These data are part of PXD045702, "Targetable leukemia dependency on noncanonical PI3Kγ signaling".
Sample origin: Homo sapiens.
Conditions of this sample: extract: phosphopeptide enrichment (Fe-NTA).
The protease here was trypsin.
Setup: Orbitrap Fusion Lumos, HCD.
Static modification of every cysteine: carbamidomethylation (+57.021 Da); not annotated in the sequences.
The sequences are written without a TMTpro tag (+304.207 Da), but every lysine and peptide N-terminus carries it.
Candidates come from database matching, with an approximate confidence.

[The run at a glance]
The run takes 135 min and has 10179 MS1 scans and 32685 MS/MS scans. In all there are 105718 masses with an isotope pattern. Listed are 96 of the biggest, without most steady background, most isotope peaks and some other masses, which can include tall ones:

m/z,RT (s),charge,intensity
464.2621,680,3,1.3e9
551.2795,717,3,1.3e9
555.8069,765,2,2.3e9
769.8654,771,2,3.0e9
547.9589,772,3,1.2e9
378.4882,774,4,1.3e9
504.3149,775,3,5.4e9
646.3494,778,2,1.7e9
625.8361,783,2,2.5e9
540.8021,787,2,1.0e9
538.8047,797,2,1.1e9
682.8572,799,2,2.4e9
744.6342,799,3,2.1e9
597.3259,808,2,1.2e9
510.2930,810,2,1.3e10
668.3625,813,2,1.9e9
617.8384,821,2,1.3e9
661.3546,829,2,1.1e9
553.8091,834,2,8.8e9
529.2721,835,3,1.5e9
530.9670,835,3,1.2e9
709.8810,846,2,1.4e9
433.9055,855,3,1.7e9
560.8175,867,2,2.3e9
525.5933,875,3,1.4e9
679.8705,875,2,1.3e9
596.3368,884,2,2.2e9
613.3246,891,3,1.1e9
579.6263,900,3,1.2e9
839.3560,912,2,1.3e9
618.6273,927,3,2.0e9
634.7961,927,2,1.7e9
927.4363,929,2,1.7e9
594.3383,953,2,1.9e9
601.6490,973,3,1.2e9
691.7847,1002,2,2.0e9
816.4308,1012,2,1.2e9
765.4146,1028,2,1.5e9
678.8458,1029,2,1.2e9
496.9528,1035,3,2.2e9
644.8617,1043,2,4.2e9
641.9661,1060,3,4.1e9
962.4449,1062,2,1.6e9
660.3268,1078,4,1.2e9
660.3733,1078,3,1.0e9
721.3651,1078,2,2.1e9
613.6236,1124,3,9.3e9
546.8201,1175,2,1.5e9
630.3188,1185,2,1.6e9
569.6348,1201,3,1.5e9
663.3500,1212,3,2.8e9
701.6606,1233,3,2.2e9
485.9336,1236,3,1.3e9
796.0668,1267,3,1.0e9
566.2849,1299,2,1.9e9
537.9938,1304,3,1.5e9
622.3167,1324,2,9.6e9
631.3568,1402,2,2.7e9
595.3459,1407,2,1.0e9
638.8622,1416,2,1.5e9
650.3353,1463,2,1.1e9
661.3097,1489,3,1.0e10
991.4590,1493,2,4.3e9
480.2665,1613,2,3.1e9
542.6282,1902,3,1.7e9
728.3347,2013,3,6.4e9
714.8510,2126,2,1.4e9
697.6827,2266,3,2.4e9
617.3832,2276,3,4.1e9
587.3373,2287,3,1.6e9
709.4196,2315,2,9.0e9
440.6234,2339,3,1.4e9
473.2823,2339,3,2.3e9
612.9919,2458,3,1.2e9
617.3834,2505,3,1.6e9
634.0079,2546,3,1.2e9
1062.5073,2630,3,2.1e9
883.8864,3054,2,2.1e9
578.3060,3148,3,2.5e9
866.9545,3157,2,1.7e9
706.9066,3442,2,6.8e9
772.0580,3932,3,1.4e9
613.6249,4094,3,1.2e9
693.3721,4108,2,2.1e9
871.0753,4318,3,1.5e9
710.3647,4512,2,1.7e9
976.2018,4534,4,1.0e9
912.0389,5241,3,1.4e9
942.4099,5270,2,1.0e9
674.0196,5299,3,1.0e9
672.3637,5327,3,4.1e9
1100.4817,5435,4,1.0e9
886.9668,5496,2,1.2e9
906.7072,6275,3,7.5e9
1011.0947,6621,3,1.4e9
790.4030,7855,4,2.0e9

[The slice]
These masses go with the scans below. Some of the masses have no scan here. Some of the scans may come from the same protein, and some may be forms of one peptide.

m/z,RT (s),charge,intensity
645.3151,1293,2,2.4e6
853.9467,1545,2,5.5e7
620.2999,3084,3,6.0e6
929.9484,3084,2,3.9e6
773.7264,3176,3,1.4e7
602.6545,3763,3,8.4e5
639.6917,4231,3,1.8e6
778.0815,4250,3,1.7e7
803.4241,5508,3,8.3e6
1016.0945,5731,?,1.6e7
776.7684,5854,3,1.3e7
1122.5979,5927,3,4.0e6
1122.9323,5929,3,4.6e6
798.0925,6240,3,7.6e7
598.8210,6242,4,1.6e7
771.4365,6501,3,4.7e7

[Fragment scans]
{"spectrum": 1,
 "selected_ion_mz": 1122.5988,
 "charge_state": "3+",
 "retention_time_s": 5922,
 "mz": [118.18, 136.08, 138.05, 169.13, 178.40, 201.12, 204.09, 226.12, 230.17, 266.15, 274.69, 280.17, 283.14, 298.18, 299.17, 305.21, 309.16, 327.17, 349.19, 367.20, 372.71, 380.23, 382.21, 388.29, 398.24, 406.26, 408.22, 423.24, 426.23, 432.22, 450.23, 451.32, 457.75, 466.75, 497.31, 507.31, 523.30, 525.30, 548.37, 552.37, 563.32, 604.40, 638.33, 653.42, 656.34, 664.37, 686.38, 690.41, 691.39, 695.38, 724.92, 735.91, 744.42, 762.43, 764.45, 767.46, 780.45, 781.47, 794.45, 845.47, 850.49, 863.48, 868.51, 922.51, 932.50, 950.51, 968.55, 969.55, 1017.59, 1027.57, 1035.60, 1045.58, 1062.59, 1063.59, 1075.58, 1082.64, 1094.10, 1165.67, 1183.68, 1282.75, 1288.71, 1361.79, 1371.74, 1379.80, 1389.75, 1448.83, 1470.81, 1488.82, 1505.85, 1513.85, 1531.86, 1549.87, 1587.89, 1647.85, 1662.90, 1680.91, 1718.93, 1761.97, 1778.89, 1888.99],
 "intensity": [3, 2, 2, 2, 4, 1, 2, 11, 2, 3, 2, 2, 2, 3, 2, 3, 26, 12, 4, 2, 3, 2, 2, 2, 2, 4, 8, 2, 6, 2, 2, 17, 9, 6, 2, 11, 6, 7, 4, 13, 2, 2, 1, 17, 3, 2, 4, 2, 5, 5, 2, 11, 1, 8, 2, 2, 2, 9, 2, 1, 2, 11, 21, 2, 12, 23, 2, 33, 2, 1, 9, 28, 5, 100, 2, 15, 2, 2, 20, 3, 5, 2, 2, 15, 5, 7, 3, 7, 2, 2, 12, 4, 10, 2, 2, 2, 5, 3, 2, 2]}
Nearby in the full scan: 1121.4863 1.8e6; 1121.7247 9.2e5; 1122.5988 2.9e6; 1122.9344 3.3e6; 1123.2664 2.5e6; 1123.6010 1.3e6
Ion assignments:
b8	1063.59
y6	969.55
b8-H2O	1045.58
PQT-H2O internal	309.16
b7	950.51
y5	868.51
y8	1183.68
y1	451.32
y3	653.42
y7	1082.64
y10	1379.80
y2	552.37
b7-H2O	932.50
PQT internal	327.17
b6	863.48
PQ internal	226.12
b2	507.31
b13	1587.89
a8	1035.60
y4	781.47
b5	762.43
y11-H3PO4	1448.83
PQTVV internal	525.30
b12	1488.82
SLPQ internal	426.23
b14	1718.93
b11	1389.75
b10	1288.71
b4	691.39
y12-H3PO4	1549.87
b1	406.26
b12-H2O	1470.81
SLP internal	298.18
y9	1282.75
PQTVVM internal	656.34
tag ion	305.21
y8-H2O	1165.67
y10 2+	690.41
SLP-H2O internal	280.17
y4-NH3	764.45
y5-H2O	850.49
b11-H2O	1371.74
y11-H3PO4 2+	724.92
b16-H3PO4	1888.99
y13	1778.89
y12	1647.85
y13-H3PO4	1680.91
y10-H2O	1361.79
a7	922.51
b5-H2O	744.42
b6-H2O	845.47
SL internal	201.12
Interpretation: TTPSATSLPQTVVMTS(+79.97)PVTLTSQTTK (99%)
From: Cyclic AMP-dependent transcription factor ATF-1 (ATF1, P18846)

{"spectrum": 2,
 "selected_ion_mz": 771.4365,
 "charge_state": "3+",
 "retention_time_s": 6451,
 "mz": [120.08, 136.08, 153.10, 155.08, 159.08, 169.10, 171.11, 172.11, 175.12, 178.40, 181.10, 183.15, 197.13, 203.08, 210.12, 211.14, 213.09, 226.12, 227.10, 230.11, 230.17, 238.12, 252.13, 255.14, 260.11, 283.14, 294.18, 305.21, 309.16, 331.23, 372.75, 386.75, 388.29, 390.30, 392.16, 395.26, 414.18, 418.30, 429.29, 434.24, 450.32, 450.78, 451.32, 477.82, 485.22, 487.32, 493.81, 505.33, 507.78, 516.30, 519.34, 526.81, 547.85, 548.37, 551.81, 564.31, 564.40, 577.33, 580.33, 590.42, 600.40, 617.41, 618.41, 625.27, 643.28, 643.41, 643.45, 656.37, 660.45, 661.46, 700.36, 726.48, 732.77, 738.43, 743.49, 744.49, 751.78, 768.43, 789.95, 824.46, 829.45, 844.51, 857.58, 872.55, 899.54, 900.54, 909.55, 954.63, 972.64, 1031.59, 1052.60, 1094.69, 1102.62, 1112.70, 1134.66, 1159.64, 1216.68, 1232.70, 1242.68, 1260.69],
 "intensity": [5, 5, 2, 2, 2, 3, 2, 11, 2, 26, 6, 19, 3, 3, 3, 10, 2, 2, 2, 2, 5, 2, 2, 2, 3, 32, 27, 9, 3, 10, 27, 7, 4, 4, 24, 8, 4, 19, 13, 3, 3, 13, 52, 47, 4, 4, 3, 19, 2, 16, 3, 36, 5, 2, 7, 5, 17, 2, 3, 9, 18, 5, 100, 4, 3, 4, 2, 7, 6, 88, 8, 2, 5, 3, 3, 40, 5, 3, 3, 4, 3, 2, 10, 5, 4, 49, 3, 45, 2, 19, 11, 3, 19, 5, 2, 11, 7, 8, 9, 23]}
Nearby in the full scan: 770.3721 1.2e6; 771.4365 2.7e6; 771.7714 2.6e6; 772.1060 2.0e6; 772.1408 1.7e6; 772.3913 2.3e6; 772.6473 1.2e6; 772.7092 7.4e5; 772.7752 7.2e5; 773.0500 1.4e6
Ion assignments:
b3	618.41
y3	661.46
y1	451.32
b6	900.54
y6-H3PO4 2+	477.82
y6-H3PO4	954.63
y4-H3PO4	744.49
y6 2+	526.81
PGQ internal	283.14
y4-H3PO4 2+	372.75
PIT(+79.97) internal	392.16
b10	1260.69
b2	505.33
b1	418.30
b8	1102.62
b7	1031.59
LP-CO internal	183.15
b3-H2O	600.40
y2	564.40
y5-H3PO4 2+	429.29
y6	1052.60
b9	1159.64
y3 2+	331.23
LP internal	211.14
y5-H3PO4	857.58
a3	590.42
b10-H2O	1242.68
tag ion	305.21
a10	1232.70
y8-H3PO4	1112.70
a6	872.55
y4-H2O	824.46
PGQM internal	414.18
PGQMA internal	485.22
b2-H2O	487.32
a1	390.30
QM internal	260.11
MA internal	203.08
y7 2+	577.33
AGT internal	230.11
GT internal	159.08
y3-H2O	643.45
PG internal	155.08
Interpretation: ISLPGQMAGTPIT(+79.97)PLK (99%)
From: Golgi reassembly-stacking protein 2 (GORASP2, Q9H8Y8)

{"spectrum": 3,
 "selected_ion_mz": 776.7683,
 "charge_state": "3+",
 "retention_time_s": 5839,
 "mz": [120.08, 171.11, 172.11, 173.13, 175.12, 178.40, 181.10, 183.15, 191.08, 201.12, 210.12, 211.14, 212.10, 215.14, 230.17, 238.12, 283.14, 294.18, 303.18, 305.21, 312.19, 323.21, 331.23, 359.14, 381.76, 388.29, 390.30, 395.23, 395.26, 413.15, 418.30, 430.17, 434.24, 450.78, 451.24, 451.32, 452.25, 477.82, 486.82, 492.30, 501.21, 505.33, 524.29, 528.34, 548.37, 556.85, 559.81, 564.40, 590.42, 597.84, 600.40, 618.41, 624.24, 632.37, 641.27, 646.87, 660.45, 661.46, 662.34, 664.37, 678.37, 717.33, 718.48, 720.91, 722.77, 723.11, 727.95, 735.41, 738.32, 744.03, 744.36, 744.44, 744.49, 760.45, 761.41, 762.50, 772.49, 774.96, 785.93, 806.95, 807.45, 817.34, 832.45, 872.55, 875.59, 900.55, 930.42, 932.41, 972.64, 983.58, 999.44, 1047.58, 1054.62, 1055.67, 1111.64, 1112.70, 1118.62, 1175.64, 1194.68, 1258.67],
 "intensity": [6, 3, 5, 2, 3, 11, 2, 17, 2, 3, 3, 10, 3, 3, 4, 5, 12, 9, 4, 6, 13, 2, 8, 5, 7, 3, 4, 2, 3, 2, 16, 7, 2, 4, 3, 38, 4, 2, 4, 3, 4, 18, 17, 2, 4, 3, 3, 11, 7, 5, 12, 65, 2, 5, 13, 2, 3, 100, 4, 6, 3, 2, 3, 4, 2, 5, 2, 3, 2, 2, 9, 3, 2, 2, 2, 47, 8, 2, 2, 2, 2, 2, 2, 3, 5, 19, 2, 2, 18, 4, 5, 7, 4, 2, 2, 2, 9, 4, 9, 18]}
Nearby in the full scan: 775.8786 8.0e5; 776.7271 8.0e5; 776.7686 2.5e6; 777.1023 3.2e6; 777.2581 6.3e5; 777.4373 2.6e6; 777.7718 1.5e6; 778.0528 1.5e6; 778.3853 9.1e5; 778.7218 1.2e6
Compared with scan 2, this peptide measures about 16.00 Da heavier. Shared peaks include scan 2's b1, b2, b3, b6, y1, y2, y3 and y3 2+. Moved by the same mass: scan 2's b7 to 1047.58, b8 to 1118.62, b9 to 1175.64.
Ion assignments:
y3	661.46
b3	618.41
y4	762.50
y1	451.32
b6	900.55
y6	972.64
b2	505.33
b10-H3PO4	1258.67
LP-CO internal	183.15
b1	418.30
PIT internal	312.19
b3-H2O	600.40
PGQ internal	283.14
y2	564.40
LP internal	211.14
b8	1118.62
PIT-H2O internal	294.18
b5	772.49
y3 2+	331.23
a3	590.42
b7	1047.58
PGQM(+15.99) internal	430.17
y4 2+	381.76
tag ion	305.21
y5	875.59
b8-CH4SO	1054.62
b7-CH4SO	983.58
b9	1175.64
PGQM(+15.99)A internal	501.21
y6 2+	486.82
a1	390.30
y8-H3PO4 2+	556.85
a6	872.55
IT internal	215.14
SL internal	201.12
y8-H3PO4	1112.70
y6-H2O 2+	477.82
SL-CO internal	173.13
y13-H3PO4 2+ isotope	807.45
y7-H3PO4	1055.67
y7-H3PO4 2+	528.34
y4-H2O	744.49
b9-CH4SO	1111.64
y13-H3PO4 2+	806.95
Interpretation: ISLPGQM(+15.99)AGT(+79.97)PITPLK (99%)
From: Golgi reassembly-stacking protein 2 (GORASP2, Q9H8Y8)

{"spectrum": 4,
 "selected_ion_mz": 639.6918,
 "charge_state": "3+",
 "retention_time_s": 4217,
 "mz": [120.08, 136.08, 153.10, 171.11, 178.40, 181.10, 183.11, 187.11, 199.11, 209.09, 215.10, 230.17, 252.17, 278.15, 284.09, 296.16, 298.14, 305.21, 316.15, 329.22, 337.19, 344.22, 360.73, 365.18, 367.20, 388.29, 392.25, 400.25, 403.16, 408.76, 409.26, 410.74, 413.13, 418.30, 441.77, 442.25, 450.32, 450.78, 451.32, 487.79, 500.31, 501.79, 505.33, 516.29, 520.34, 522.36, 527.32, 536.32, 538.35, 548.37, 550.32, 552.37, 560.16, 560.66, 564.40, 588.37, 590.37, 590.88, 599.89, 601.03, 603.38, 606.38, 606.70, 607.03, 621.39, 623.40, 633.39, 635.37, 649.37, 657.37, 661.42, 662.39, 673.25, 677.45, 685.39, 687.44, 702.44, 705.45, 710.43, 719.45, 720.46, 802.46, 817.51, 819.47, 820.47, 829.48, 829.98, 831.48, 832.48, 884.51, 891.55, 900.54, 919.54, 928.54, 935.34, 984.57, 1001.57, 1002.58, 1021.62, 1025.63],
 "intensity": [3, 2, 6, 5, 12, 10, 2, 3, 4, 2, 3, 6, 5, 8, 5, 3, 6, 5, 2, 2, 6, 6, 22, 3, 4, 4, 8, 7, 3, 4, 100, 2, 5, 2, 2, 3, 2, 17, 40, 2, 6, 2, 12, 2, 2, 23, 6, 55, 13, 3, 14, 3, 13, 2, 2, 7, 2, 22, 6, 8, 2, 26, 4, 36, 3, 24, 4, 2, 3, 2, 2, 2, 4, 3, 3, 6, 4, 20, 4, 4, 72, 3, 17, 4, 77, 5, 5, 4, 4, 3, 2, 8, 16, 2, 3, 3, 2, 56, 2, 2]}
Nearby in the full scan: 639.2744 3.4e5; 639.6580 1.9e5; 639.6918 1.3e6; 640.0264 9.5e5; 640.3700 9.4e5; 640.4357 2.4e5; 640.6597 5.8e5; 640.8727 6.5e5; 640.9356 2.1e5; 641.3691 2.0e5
Ion assignments:
y5 2+	409.26
b5	820.47
y4	720.46
b7-H3PO4	1002.58
y1	451.32
prec-H3PO4 3+	607.03
b3	606.38
y3	623.40
y2	522.36
y4 2+	360.73
b4	705.45
y5	817.51
y6-H3PO4 2+	450.78
b6	919.54
b2	505.33
PT-H2O internal	181.10
y6-H3PO4	900.54
PPT-H2O internal	278.15
b1	392.25
b3-H2O	588.37
y5-H2O 2+	400.25
TVD-H2O internal	298.14
b4-H2O	687.44
y7-H3PO4 2+	500.31
PT-CO internal	171.11
tag ion	305.21
PPTA internal	367.20
y4-H2O	702.44
PT internal	199.11
VD-CO internal	187.11
VD internal	215.10
a4	677.45
PPT internal	296.16
b5-H2O	802.46
a6	891.55
TVD internal	316.15
Interpretation: SLTVDVT(+79.97)PPTAK (99%)
From: Golgi reassembly-stacking protein 2 (GORASP2, Q9H8Y8)

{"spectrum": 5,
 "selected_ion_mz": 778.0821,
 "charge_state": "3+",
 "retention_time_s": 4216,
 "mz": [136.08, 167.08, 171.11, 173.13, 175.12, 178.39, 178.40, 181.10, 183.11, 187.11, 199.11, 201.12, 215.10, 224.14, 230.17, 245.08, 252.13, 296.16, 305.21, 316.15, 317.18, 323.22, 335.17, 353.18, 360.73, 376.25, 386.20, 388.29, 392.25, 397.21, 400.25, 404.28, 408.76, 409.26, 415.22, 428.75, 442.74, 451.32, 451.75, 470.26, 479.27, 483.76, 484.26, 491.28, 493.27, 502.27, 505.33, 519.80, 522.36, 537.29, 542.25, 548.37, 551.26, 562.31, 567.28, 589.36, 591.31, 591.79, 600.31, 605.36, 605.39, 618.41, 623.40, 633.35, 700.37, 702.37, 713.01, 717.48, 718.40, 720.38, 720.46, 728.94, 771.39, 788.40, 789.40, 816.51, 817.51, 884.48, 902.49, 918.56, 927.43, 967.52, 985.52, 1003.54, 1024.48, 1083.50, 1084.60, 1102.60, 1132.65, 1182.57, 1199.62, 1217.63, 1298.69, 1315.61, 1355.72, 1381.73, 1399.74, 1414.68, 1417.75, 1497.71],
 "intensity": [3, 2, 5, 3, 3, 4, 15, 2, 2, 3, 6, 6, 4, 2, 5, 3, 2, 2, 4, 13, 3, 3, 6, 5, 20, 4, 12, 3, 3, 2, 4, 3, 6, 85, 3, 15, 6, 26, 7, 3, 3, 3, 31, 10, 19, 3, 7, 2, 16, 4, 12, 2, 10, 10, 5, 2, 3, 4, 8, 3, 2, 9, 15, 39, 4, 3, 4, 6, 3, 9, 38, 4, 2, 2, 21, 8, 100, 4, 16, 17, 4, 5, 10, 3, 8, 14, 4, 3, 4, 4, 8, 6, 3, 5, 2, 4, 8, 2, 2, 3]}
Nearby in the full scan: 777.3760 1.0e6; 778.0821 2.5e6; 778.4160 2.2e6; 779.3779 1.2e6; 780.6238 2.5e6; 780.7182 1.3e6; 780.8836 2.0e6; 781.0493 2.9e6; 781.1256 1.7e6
Against scan 4, the neutral mass is about 415.17 Da heavier. Recurring here: that scan's y1, y2, y3, y4, y4 2+, y5 and y5 2+.
Ion assignments:
y5	817.51
y5 2+	409.26
b4	633.35
y4	720.46
y1	451.32
b6-H3PO4	789.40
y4 2+	360.73
y6	918.56
y2	522.36
b7-H3PO4	902.49
y3	623.40
b8-H2O	1083.50
TVD internal	316.15
b3	562.31
b2	491.28
b5	720.38
y2-NH3	505.33
TP internal	199.11
b10-H3PO4	1217.63
TV internal	201.12
b10	1315.61
TP-CO internal	171.11
b1	376.25
y5-H2O 2+	400.25
y8	1132.65
tag ion	305.21
b9-H2O	1182.57
VD internal	215.10
VD-CO internal	187.11
b12-H2O	1497.71
b8-H3PO4	1003.54
b5-H2O	702.37
TV-CO internal	173.13
b9-H3PO4	1102.60
TVDV internal	415.22
a4	605.36
TP-H2O internal	181.10
TPP internal	296.16
b12-H3PO4	1417.75
y3-H2O	605.39
b11	1414.68
TPPT internal	397.21
TV-H2O internal	183.11
Interpretation: ADAASS(+79.97)LTVDVTPPTAK (98%)
From: Golgi reassembly-stacking protein 2 (GORASP2, Q9H8Y8)

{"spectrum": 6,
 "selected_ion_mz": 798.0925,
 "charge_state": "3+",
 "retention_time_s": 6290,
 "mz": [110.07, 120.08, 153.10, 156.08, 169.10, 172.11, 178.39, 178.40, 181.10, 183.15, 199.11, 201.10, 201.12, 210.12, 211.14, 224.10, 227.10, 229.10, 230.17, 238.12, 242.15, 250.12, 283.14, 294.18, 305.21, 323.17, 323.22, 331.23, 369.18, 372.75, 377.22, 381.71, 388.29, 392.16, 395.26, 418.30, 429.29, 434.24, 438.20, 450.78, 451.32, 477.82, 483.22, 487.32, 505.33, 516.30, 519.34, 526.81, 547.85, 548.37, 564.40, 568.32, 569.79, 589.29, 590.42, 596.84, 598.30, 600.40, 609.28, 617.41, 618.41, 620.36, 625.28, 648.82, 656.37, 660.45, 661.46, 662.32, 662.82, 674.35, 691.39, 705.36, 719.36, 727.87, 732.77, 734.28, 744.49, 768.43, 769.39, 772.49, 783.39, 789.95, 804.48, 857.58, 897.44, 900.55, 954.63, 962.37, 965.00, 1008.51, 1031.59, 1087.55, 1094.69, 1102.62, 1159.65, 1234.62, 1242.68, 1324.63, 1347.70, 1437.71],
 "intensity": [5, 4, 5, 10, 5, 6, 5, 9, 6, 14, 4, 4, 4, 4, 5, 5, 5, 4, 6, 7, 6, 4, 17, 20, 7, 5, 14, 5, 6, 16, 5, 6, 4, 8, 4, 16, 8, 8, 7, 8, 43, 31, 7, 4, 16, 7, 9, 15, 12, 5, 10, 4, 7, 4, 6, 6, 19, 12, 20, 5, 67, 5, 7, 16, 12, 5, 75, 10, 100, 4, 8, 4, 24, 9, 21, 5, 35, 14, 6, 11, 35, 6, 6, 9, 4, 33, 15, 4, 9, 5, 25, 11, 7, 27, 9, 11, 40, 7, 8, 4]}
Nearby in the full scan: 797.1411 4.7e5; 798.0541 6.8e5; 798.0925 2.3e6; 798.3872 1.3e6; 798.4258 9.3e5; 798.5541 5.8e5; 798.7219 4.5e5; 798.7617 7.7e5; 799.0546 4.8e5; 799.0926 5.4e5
Against scan 2, this peptide measures about 79.97 Da heavier. Shared peaks include that scan's b7, b8, b9, y1, y2, y3, y3 2+ and y6 2+.
Ion assignments:
y3	661.46
b3	618.41
y1	451.32
b10-H3PO4	1242.68
y4-H3PO4	744.49
b6	900.55
y6-H3PO4 2+	477.82
b8	1102.62
b7	1031.59
PGQ internal	283.14
y4-H3PO4 2+	372.75
b2	505.33
b1	418.30
y6-H3PO4	954.63
y6 2+	526.81
LP-CO internal	183.15
b3-H2O	600.40
b5	772.49
y2	564.40
b9	1159.65
y5-H3PO4	857.58
y5-H3PO4 2+	429.29
T(+79.97)PI internal	392.16
tag ion	305.21
y8-H3PO4 2+	596.84
a3	590.42
LP internal	211.14
y3 2+	331.23
b11	1437.71
y7-H3PO4 2+	568.32
SL internal	201.12
b2-H2O	487.32
Interpretation: ISLPGQMAGT(+79.97)PIT(+79.97)PLK (99%)
From: Golgi reassembly-stacking protein 2 (GORASP2, Q9H8Y8)

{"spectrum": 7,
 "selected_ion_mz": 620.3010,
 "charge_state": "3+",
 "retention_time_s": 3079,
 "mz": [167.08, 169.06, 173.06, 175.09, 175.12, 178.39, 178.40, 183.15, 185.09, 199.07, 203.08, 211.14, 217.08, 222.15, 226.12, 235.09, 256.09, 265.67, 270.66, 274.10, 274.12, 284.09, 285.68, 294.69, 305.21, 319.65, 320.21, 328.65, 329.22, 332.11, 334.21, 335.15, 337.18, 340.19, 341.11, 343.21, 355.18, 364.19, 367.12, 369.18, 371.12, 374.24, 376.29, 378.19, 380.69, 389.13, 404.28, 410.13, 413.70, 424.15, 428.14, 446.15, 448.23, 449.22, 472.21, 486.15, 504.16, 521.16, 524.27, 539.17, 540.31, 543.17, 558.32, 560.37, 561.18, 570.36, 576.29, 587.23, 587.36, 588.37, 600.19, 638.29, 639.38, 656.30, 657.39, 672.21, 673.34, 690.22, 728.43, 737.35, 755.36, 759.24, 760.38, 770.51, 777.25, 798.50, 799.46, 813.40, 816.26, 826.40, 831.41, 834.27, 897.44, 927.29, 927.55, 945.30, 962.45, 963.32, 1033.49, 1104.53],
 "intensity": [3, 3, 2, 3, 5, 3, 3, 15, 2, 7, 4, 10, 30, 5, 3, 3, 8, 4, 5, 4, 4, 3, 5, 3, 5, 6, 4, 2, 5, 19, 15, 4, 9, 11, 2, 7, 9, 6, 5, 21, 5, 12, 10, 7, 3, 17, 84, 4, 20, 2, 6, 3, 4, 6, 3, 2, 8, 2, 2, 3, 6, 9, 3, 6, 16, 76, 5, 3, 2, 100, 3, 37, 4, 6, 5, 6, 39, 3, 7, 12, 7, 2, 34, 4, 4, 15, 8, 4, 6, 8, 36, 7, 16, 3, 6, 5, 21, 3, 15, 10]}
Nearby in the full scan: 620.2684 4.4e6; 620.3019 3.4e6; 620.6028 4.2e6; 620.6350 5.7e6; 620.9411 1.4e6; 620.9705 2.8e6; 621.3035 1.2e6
Ion assignments:
y5	673.34
b3-H2O	638.29
y7	831.41
y6	760.38
y8	962.45
b6	897.44
y9	1033.49
b4-H2O	737.35
y10	1104.53
y5 2+	337.18
b6-H3PO4	799.46
b5	826.40
b4	755.36
b5-H3PO4	728.43
b3	656.30
tag ion	305.21
y1	175.12
y4	576.29
b4-H3PO4	657.39
y3	448.23
y7-H2O	813.40
y2	335.15
AAM internal	274.12
b1	472.21
b3-H3PO4	558.32
y6 2+	380.69
Interpretation: S(+79.97)PSVAAMASPQLCR (99%)
From: Isoform 2 of 3-mercaptopyruvate sulfurtransferase (MPST, P25325-2)

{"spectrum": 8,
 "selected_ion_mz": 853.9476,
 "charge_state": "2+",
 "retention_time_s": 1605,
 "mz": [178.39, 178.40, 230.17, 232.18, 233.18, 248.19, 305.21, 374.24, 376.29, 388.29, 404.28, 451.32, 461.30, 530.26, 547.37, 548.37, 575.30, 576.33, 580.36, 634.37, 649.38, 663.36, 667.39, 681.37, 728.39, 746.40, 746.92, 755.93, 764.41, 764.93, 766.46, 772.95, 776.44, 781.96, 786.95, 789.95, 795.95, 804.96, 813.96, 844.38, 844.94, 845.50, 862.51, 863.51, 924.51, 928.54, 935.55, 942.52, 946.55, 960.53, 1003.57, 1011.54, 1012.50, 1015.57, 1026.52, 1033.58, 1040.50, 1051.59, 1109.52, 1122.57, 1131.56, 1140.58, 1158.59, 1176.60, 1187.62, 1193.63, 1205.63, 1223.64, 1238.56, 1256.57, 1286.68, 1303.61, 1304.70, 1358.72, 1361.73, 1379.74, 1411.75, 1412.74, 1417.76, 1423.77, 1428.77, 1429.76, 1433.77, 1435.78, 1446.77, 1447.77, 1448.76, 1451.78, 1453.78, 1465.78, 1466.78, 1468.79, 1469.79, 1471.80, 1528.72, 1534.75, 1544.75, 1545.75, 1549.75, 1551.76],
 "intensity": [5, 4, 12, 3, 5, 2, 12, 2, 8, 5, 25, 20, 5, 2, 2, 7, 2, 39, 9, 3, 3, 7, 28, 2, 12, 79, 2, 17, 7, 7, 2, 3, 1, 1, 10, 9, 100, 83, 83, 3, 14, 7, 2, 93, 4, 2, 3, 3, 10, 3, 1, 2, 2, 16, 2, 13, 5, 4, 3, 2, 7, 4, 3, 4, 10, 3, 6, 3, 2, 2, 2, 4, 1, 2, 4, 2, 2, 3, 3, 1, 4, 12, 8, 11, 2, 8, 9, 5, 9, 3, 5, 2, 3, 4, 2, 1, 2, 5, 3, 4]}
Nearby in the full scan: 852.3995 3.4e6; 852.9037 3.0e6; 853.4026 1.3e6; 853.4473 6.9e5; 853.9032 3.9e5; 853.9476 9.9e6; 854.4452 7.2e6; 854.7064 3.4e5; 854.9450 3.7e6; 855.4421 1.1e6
Ion assignments:
y5	863.51
prec-H3PO4 2+	804.96
b5-H3PO4	746.40
b3	576.33
y3	667.39
b1	404.28
y1	451.32
prec-H2O 2+	844.94
y7-H3PO4	1033.58
tag ion	305.21
y6-H3PO4	946.55
y2	580.36
a1	376.29
b4	663.36
y5-H2O	845.50
y7	1131.56
y9-H3PO4	1205.63
b2	461.30
b7	1040.50
y9	1303.61
b5	844.38
b8-H2O	1109.52
b7-H3PO4	942.52
y3-H2O	649.38
b9-H3PO4	1158.59
a7	1012.50
b9	1256.57
y4	766.46
b9-H2O	1238.56
y6-H2O	1026.52
Interpretation: VGDST(+79.97)PVSEK (99%)
From: Golgi reassembly-stacking protein 2 (GORASP2, Q9H8Y8)

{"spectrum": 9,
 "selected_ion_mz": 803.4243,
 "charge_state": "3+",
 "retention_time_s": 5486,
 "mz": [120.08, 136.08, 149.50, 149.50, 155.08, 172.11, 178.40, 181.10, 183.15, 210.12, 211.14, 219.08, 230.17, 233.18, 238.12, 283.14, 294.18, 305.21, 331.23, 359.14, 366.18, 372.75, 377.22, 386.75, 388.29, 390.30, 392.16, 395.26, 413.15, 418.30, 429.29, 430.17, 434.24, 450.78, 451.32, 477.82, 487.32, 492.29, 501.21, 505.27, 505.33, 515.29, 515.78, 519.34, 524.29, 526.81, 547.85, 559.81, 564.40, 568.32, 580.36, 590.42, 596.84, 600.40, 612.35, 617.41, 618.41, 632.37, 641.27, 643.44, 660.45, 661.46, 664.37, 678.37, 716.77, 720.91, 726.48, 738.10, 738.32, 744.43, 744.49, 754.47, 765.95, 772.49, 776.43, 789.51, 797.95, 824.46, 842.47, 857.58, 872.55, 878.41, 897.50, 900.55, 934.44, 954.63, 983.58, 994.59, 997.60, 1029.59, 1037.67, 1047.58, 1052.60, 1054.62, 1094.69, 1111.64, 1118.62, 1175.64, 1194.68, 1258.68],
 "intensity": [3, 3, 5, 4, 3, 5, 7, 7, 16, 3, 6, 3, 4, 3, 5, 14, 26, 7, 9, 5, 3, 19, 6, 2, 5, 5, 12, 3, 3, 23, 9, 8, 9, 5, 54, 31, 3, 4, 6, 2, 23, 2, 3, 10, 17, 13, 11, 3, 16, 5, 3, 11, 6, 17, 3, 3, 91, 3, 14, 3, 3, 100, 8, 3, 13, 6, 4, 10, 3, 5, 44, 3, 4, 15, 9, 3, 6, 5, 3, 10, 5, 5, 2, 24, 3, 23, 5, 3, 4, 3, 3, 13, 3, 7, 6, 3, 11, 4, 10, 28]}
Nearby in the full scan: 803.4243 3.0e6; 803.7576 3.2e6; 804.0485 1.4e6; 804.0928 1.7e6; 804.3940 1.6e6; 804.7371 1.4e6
Compared with scan 3, the neutral mass is about 79.97 Da heavier. The peaks in common include scan 3's b6, b7, b8, b9, y1, y2, y3 and y3 2+. Shifted by that mass, divided by the ion's charge: that scan's y4 to 842.47, y6 to 1052.60, y6 2+ to 526.81.
Ion assignments:
y3	661.46
b3	618.41
y1	451.32
y4-H3PO4	744.49
y6-H3PO4 2+	477.82
b10-H3PO4	1258.68
b6	900.55
y6-H3PO4	954.63
b1	418.30
b2	505.33
y4-H3PO4 2+	372.75
b3-H2O	600.40
LP-CO internal	183.15
y2	564.40
b5	772.49
PGQ internal	283.14
y6 2+	526.81
b7	1047.58
T(+79.97)PI internal	392.16
b8	1118.62
a3	590.42
y5-H3PO4	857.58
y5-H3PO4 2+	429.29
y3 2+	331.23
PGQM(+15.99) internal	430.17
b8-CH4SO	1054.62
tag ion	305.21
PGQM(+15.99)A internal	501.21
LP internal	211.14
y8-H3PO4 2+	596.84
y4-H2O	824.46
y7-H3PO4 2+	568.32
a1	390.30
a6	872.55
b7-CH4SO	983.58
b9	1175.64
y6	1052.60
y4	842.47
y3-H2O	643.44
b9-CH4SO	1111.64
b2-H2O	487.32
PG internal	155.08
M(+15.99)A internal	219.08
Interpretation: ISLPGQM(+15.99)AGT(+79.97)PIT(+79.97)PLK (99%)
From: Golgi reassembly-stacking protein 2 (GORASP2, Q9H8Y8)

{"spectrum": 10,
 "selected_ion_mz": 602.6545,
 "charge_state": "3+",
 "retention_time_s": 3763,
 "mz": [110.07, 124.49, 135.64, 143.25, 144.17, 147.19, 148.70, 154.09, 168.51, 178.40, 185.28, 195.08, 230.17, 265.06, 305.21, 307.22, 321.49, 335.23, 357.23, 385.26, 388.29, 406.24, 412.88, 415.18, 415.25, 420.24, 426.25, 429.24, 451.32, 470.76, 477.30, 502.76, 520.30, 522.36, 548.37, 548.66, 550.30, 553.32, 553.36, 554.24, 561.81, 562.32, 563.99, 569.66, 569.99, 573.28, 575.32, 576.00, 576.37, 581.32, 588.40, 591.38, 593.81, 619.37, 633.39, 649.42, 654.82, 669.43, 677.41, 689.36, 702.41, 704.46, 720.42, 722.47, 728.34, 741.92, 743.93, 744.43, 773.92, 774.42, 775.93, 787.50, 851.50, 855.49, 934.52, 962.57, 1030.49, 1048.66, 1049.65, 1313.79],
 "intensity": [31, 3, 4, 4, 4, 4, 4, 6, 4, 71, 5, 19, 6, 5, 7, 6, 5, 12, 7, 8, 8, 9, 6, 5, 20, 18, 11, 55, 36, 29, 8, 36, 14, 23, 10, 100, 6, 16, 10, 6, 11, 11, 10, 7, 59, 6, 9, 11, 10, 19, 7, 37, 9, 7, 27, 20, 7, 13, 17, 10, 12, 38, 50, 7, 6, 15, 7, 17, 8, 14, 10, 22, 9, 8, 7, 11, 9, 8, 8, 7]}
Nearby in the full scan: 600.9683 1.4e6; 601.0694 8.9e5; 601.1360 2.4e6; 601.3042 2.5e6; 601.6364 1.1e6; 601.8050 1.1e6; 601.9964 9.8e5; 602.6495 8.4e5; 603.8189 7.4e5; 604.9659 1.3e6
Ion assignments:
prec-H3PO4 3+	569.99
b5 2+	429.24
b4	720.42
y4-H3PO4	704.46
y3-H3PO4	591.38
y1	451.32
b6 2+	502.76
imm(H)	110.07
b3	633.39
y2	522.36
prec-CH4SO 3+	581.32
b5-H2O 2+	420.24
b2	520.30
b4-H2O	702.41
y5-H3PO4 2+	426.25
y3	689.36
y5-H3PO4	851.50
b8-H3PO4 2+	593.81
tag ion	305.21
b7-H2O 2+	550.30
Interpretation: QSLSHM(+15.99)LS(+79.97)AK (99%)
From: Coatomer subunit beta (COPB1, P53618)

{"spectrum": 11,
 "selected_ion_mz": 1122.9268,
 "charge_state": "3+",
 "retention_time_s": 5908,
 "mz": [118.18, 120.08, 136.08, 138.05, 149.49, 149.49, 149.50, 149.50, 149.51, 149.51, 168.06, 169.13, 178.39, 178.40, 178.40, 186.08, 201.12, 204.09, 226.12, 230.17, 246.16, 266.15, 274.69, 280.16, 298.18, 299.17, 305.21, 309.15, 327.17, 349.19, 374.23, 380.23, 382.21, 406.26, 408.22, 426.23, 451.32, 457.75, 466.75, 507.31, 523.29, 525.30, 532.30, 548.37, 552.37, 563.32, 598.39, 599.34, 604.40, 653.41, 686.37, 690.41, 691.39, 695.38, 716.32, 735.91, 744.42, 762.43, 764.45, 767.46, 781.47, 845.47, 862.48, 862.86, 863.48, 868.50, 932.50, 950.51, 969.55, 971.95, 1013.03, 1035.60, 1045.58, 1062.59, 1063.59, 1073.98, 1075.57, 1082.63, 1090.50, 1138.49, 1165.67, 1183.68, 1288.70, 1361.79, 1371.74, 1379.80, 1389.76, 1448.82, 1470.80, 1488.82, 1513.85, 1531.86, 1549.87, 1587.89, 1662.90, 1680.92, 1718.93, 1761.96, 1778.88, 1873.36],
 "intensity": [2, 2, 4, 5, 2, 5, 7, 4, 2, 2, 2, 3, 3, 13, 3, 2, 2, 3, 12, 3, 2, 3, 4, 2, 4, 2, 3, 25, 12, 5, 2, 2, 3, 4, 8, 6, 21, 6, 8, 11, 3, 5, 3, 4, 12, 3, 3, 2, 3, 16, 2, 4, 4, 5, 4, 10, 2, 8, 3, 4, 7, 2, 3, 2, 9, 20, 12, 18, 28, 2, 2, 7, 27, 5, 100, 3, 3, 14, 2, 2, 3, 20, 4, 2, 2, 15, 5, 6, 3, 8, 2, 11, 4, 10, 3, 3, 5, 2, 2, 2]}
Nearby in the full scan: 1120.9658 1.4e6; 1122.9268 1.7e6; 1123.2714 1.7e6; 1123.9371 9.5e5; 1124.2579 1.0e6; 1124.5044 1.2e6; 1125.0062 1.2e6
Ion assignments:
b8	1063.59
y6	969.55
b8-H2O	1045.58
PQT-H2O internal	309.15
y1	451.32
y5	868.50
y8	1183.68
b7	950.51
y3	653.41
y10	1379.80
y7	1082.63
y2	552.37
b7-H2O	932.50
PQT internal	327.17
PQ internal	226.12
b2	507.31
b13	1587.89
b6	863.48
b5	762.43
b12	1488.82
a8	1035.60
y4	781.47
SLPQ internal	426.23
y11-H3PO4	1448.82
PQTVV internal	525.30
b11	1389.76
b14	1718.93
y10 2+	690.41
b1	406.26
b10	1288.70
b4	691.39
SLP internal	298.18
y12-H3PO4	1549.87
tag ion	305.21
b12-H2O	1470.80
y8-H2O	1165.67
y4-NH3	764.45
y13-H3PO4	1680.92
y13	1778.88
b6-H2O	845.47
b5-H2O	744.42
y10-H2O	1361.79
b11-H2O	1371.74
SL internal	201.12
SLP-H2O internal	280.16
Interpretation: TTPSATSLPQTVVMTS(+79.97)PVTLTSQTTK isolated at M+1 (98%)
From: Cyclic AMP-dependent transcription factor ATF-1 (ATF1, P18846)

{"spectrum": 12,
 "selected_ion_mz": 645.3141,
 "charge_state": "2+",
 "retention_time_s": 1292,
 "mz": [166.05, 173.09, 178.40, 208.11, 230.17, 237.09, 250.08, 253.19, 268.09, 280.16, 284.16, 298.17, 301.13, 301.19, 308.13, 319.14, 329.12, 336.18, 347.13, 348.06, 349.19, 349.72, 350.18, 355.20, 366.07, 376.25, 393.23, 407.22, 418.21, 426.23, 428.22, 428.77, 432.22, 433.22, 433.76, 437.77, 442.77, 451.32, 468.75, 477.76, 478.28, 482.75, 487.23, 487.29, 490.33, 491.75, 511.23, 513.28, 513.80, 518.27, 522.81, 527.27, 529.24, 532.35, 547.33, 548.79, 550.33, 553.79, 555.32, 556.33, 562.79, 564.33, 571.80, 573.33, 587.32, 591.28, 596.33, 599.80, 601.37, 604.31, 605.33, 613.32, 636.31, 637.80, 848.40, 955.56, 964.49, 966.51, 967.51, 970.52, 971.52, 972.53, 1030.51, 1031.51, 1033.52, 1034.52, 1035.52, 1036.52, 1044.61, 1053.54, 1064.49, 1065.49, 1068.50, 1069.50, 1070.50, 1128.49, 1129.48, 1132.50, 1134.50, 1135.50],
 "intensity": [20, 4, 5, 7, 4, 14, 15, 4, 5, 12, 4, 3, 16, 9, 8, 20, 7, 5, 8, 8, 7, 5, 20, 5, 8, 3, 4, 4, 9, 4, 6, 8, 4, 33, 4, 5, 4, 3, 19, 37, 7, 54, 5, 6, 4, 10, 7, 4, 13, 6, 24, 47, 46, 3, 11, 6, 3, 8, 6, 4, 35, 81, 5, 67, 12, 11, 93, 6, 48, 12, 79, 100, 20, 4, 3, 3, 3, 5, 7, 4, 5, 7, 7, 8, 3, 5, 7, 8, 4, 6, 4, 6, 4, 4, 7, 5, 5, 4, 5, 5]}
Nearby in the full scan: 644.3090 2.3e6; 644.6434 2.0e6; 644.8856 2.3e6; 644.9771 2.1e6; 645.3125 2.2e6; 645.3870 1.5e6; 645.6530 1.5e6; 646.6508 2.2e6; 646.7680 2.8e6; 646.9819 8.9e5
Ion assignments:
prec-CH4SO 2+	613.32
prec-H3PO4 2+	596.33
b6-H2O 2+	482.75
b3-H3PO4	601.37
b7 2+	527.27
b8 2+	562.79
b5-H2O 2+	433.22
y1	166.05
prec-H2O 2+	636.31
y2	237.09
b8-H3PO4 2+	513.80
y6	591.28
b6 2+	491.75
b7-H2O isotope	1036.52
y3	308.13
b8-H2O 2+	553.79
b7-H3PO4 2+	478.28
b7-H2O	1035.52
b7-H2O 2+	518.27
b7	1053.54
b4-H3PO4 2+	349.72
PSVA internal	355.20
PSVAA internal	426.23
b6-H3PO4 2+	442.77
b5-H3PO4 2+	393.23
PSV internal	284.16
y2-CH4SO	173.09
b1	376.25
b7-H3PO4	955.56
b2	532.35
b6-H2O	964.49
Interpretation: ARS(+79.97)PSVAAM(+15.99) (99%)
From: Isoform 2 of 3-mercaptopyruvate sulfurtransferase (MPST, P25325-2)

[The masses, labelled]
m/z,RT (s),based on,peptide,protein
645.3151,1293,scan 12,ARS(+79.97)PSVAAM(+15.99),MPST
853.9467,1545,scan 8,VGDST(+79.97)PVSEK,GORASP2
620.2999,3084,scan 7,S(+79.97)PSVAAMASPQLCR,MPST
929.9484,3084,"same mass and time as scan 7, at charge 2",S(+79.97)PSVAAMASPQLCR,MPST
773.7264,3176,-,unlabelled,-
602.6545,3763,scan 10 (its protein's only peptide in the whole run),QSLSHM(+15.99)LS(+79.97)AK,COPB1 (rests on one peptide)
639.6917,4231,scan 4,SLTVDVT(+79.97)PPTAK,GORASP2
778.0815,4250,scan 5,ADAASS(+79.97)LTVDVTPPTAK,GORASP2
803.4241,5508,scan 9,ISLPGQM(+15.99)AGT(+79.97)PIT(+79.97)PLK,GORASP2
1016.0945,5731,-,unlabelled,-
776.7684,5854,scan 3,ISLPGQM(+15.99)AGT(+79.97)PITPLK,GORASP2
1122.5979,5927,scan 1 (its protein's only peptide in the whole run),TTPSATSLPQTVVMTS(+79.97)PVTLTSQTTK,ATF1 (rests on one peptide)
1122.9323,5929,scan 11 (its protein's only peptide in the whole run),TTPSATSLPQTVVMTS(+79.97)PVTLTSQTTK isolated at M+1,ATF1 (rests on one peptide)
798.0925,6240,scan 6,ISLPGQMAGT(+79.97)PIT(+79.97)PLK,GORASP2
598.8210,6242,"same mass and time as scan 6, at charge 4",ISLPGQMAGT(+79.97)PIT(+79.97)PLK,GORASP2
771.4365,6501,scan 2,ISLPGQMAGTPIT(+79.97)PLK,GORASP2

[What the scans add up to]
- Scans 2, 3, 4, 5, 6, 8 and 9: 4 peptides of Golgi reassembly-stacking protein 2 (GORASP2, Q9H8Y8). These scans cover residues 213-228, 404-420 and 429-438 of its 452 residues.
- Scans 7 and 12: 2 peptides of Isoform 2 of 3-mercaptopyruvate sulfurtransferase (MPST, P25325-2). These scans cover residues 13-28 of its 317 residues.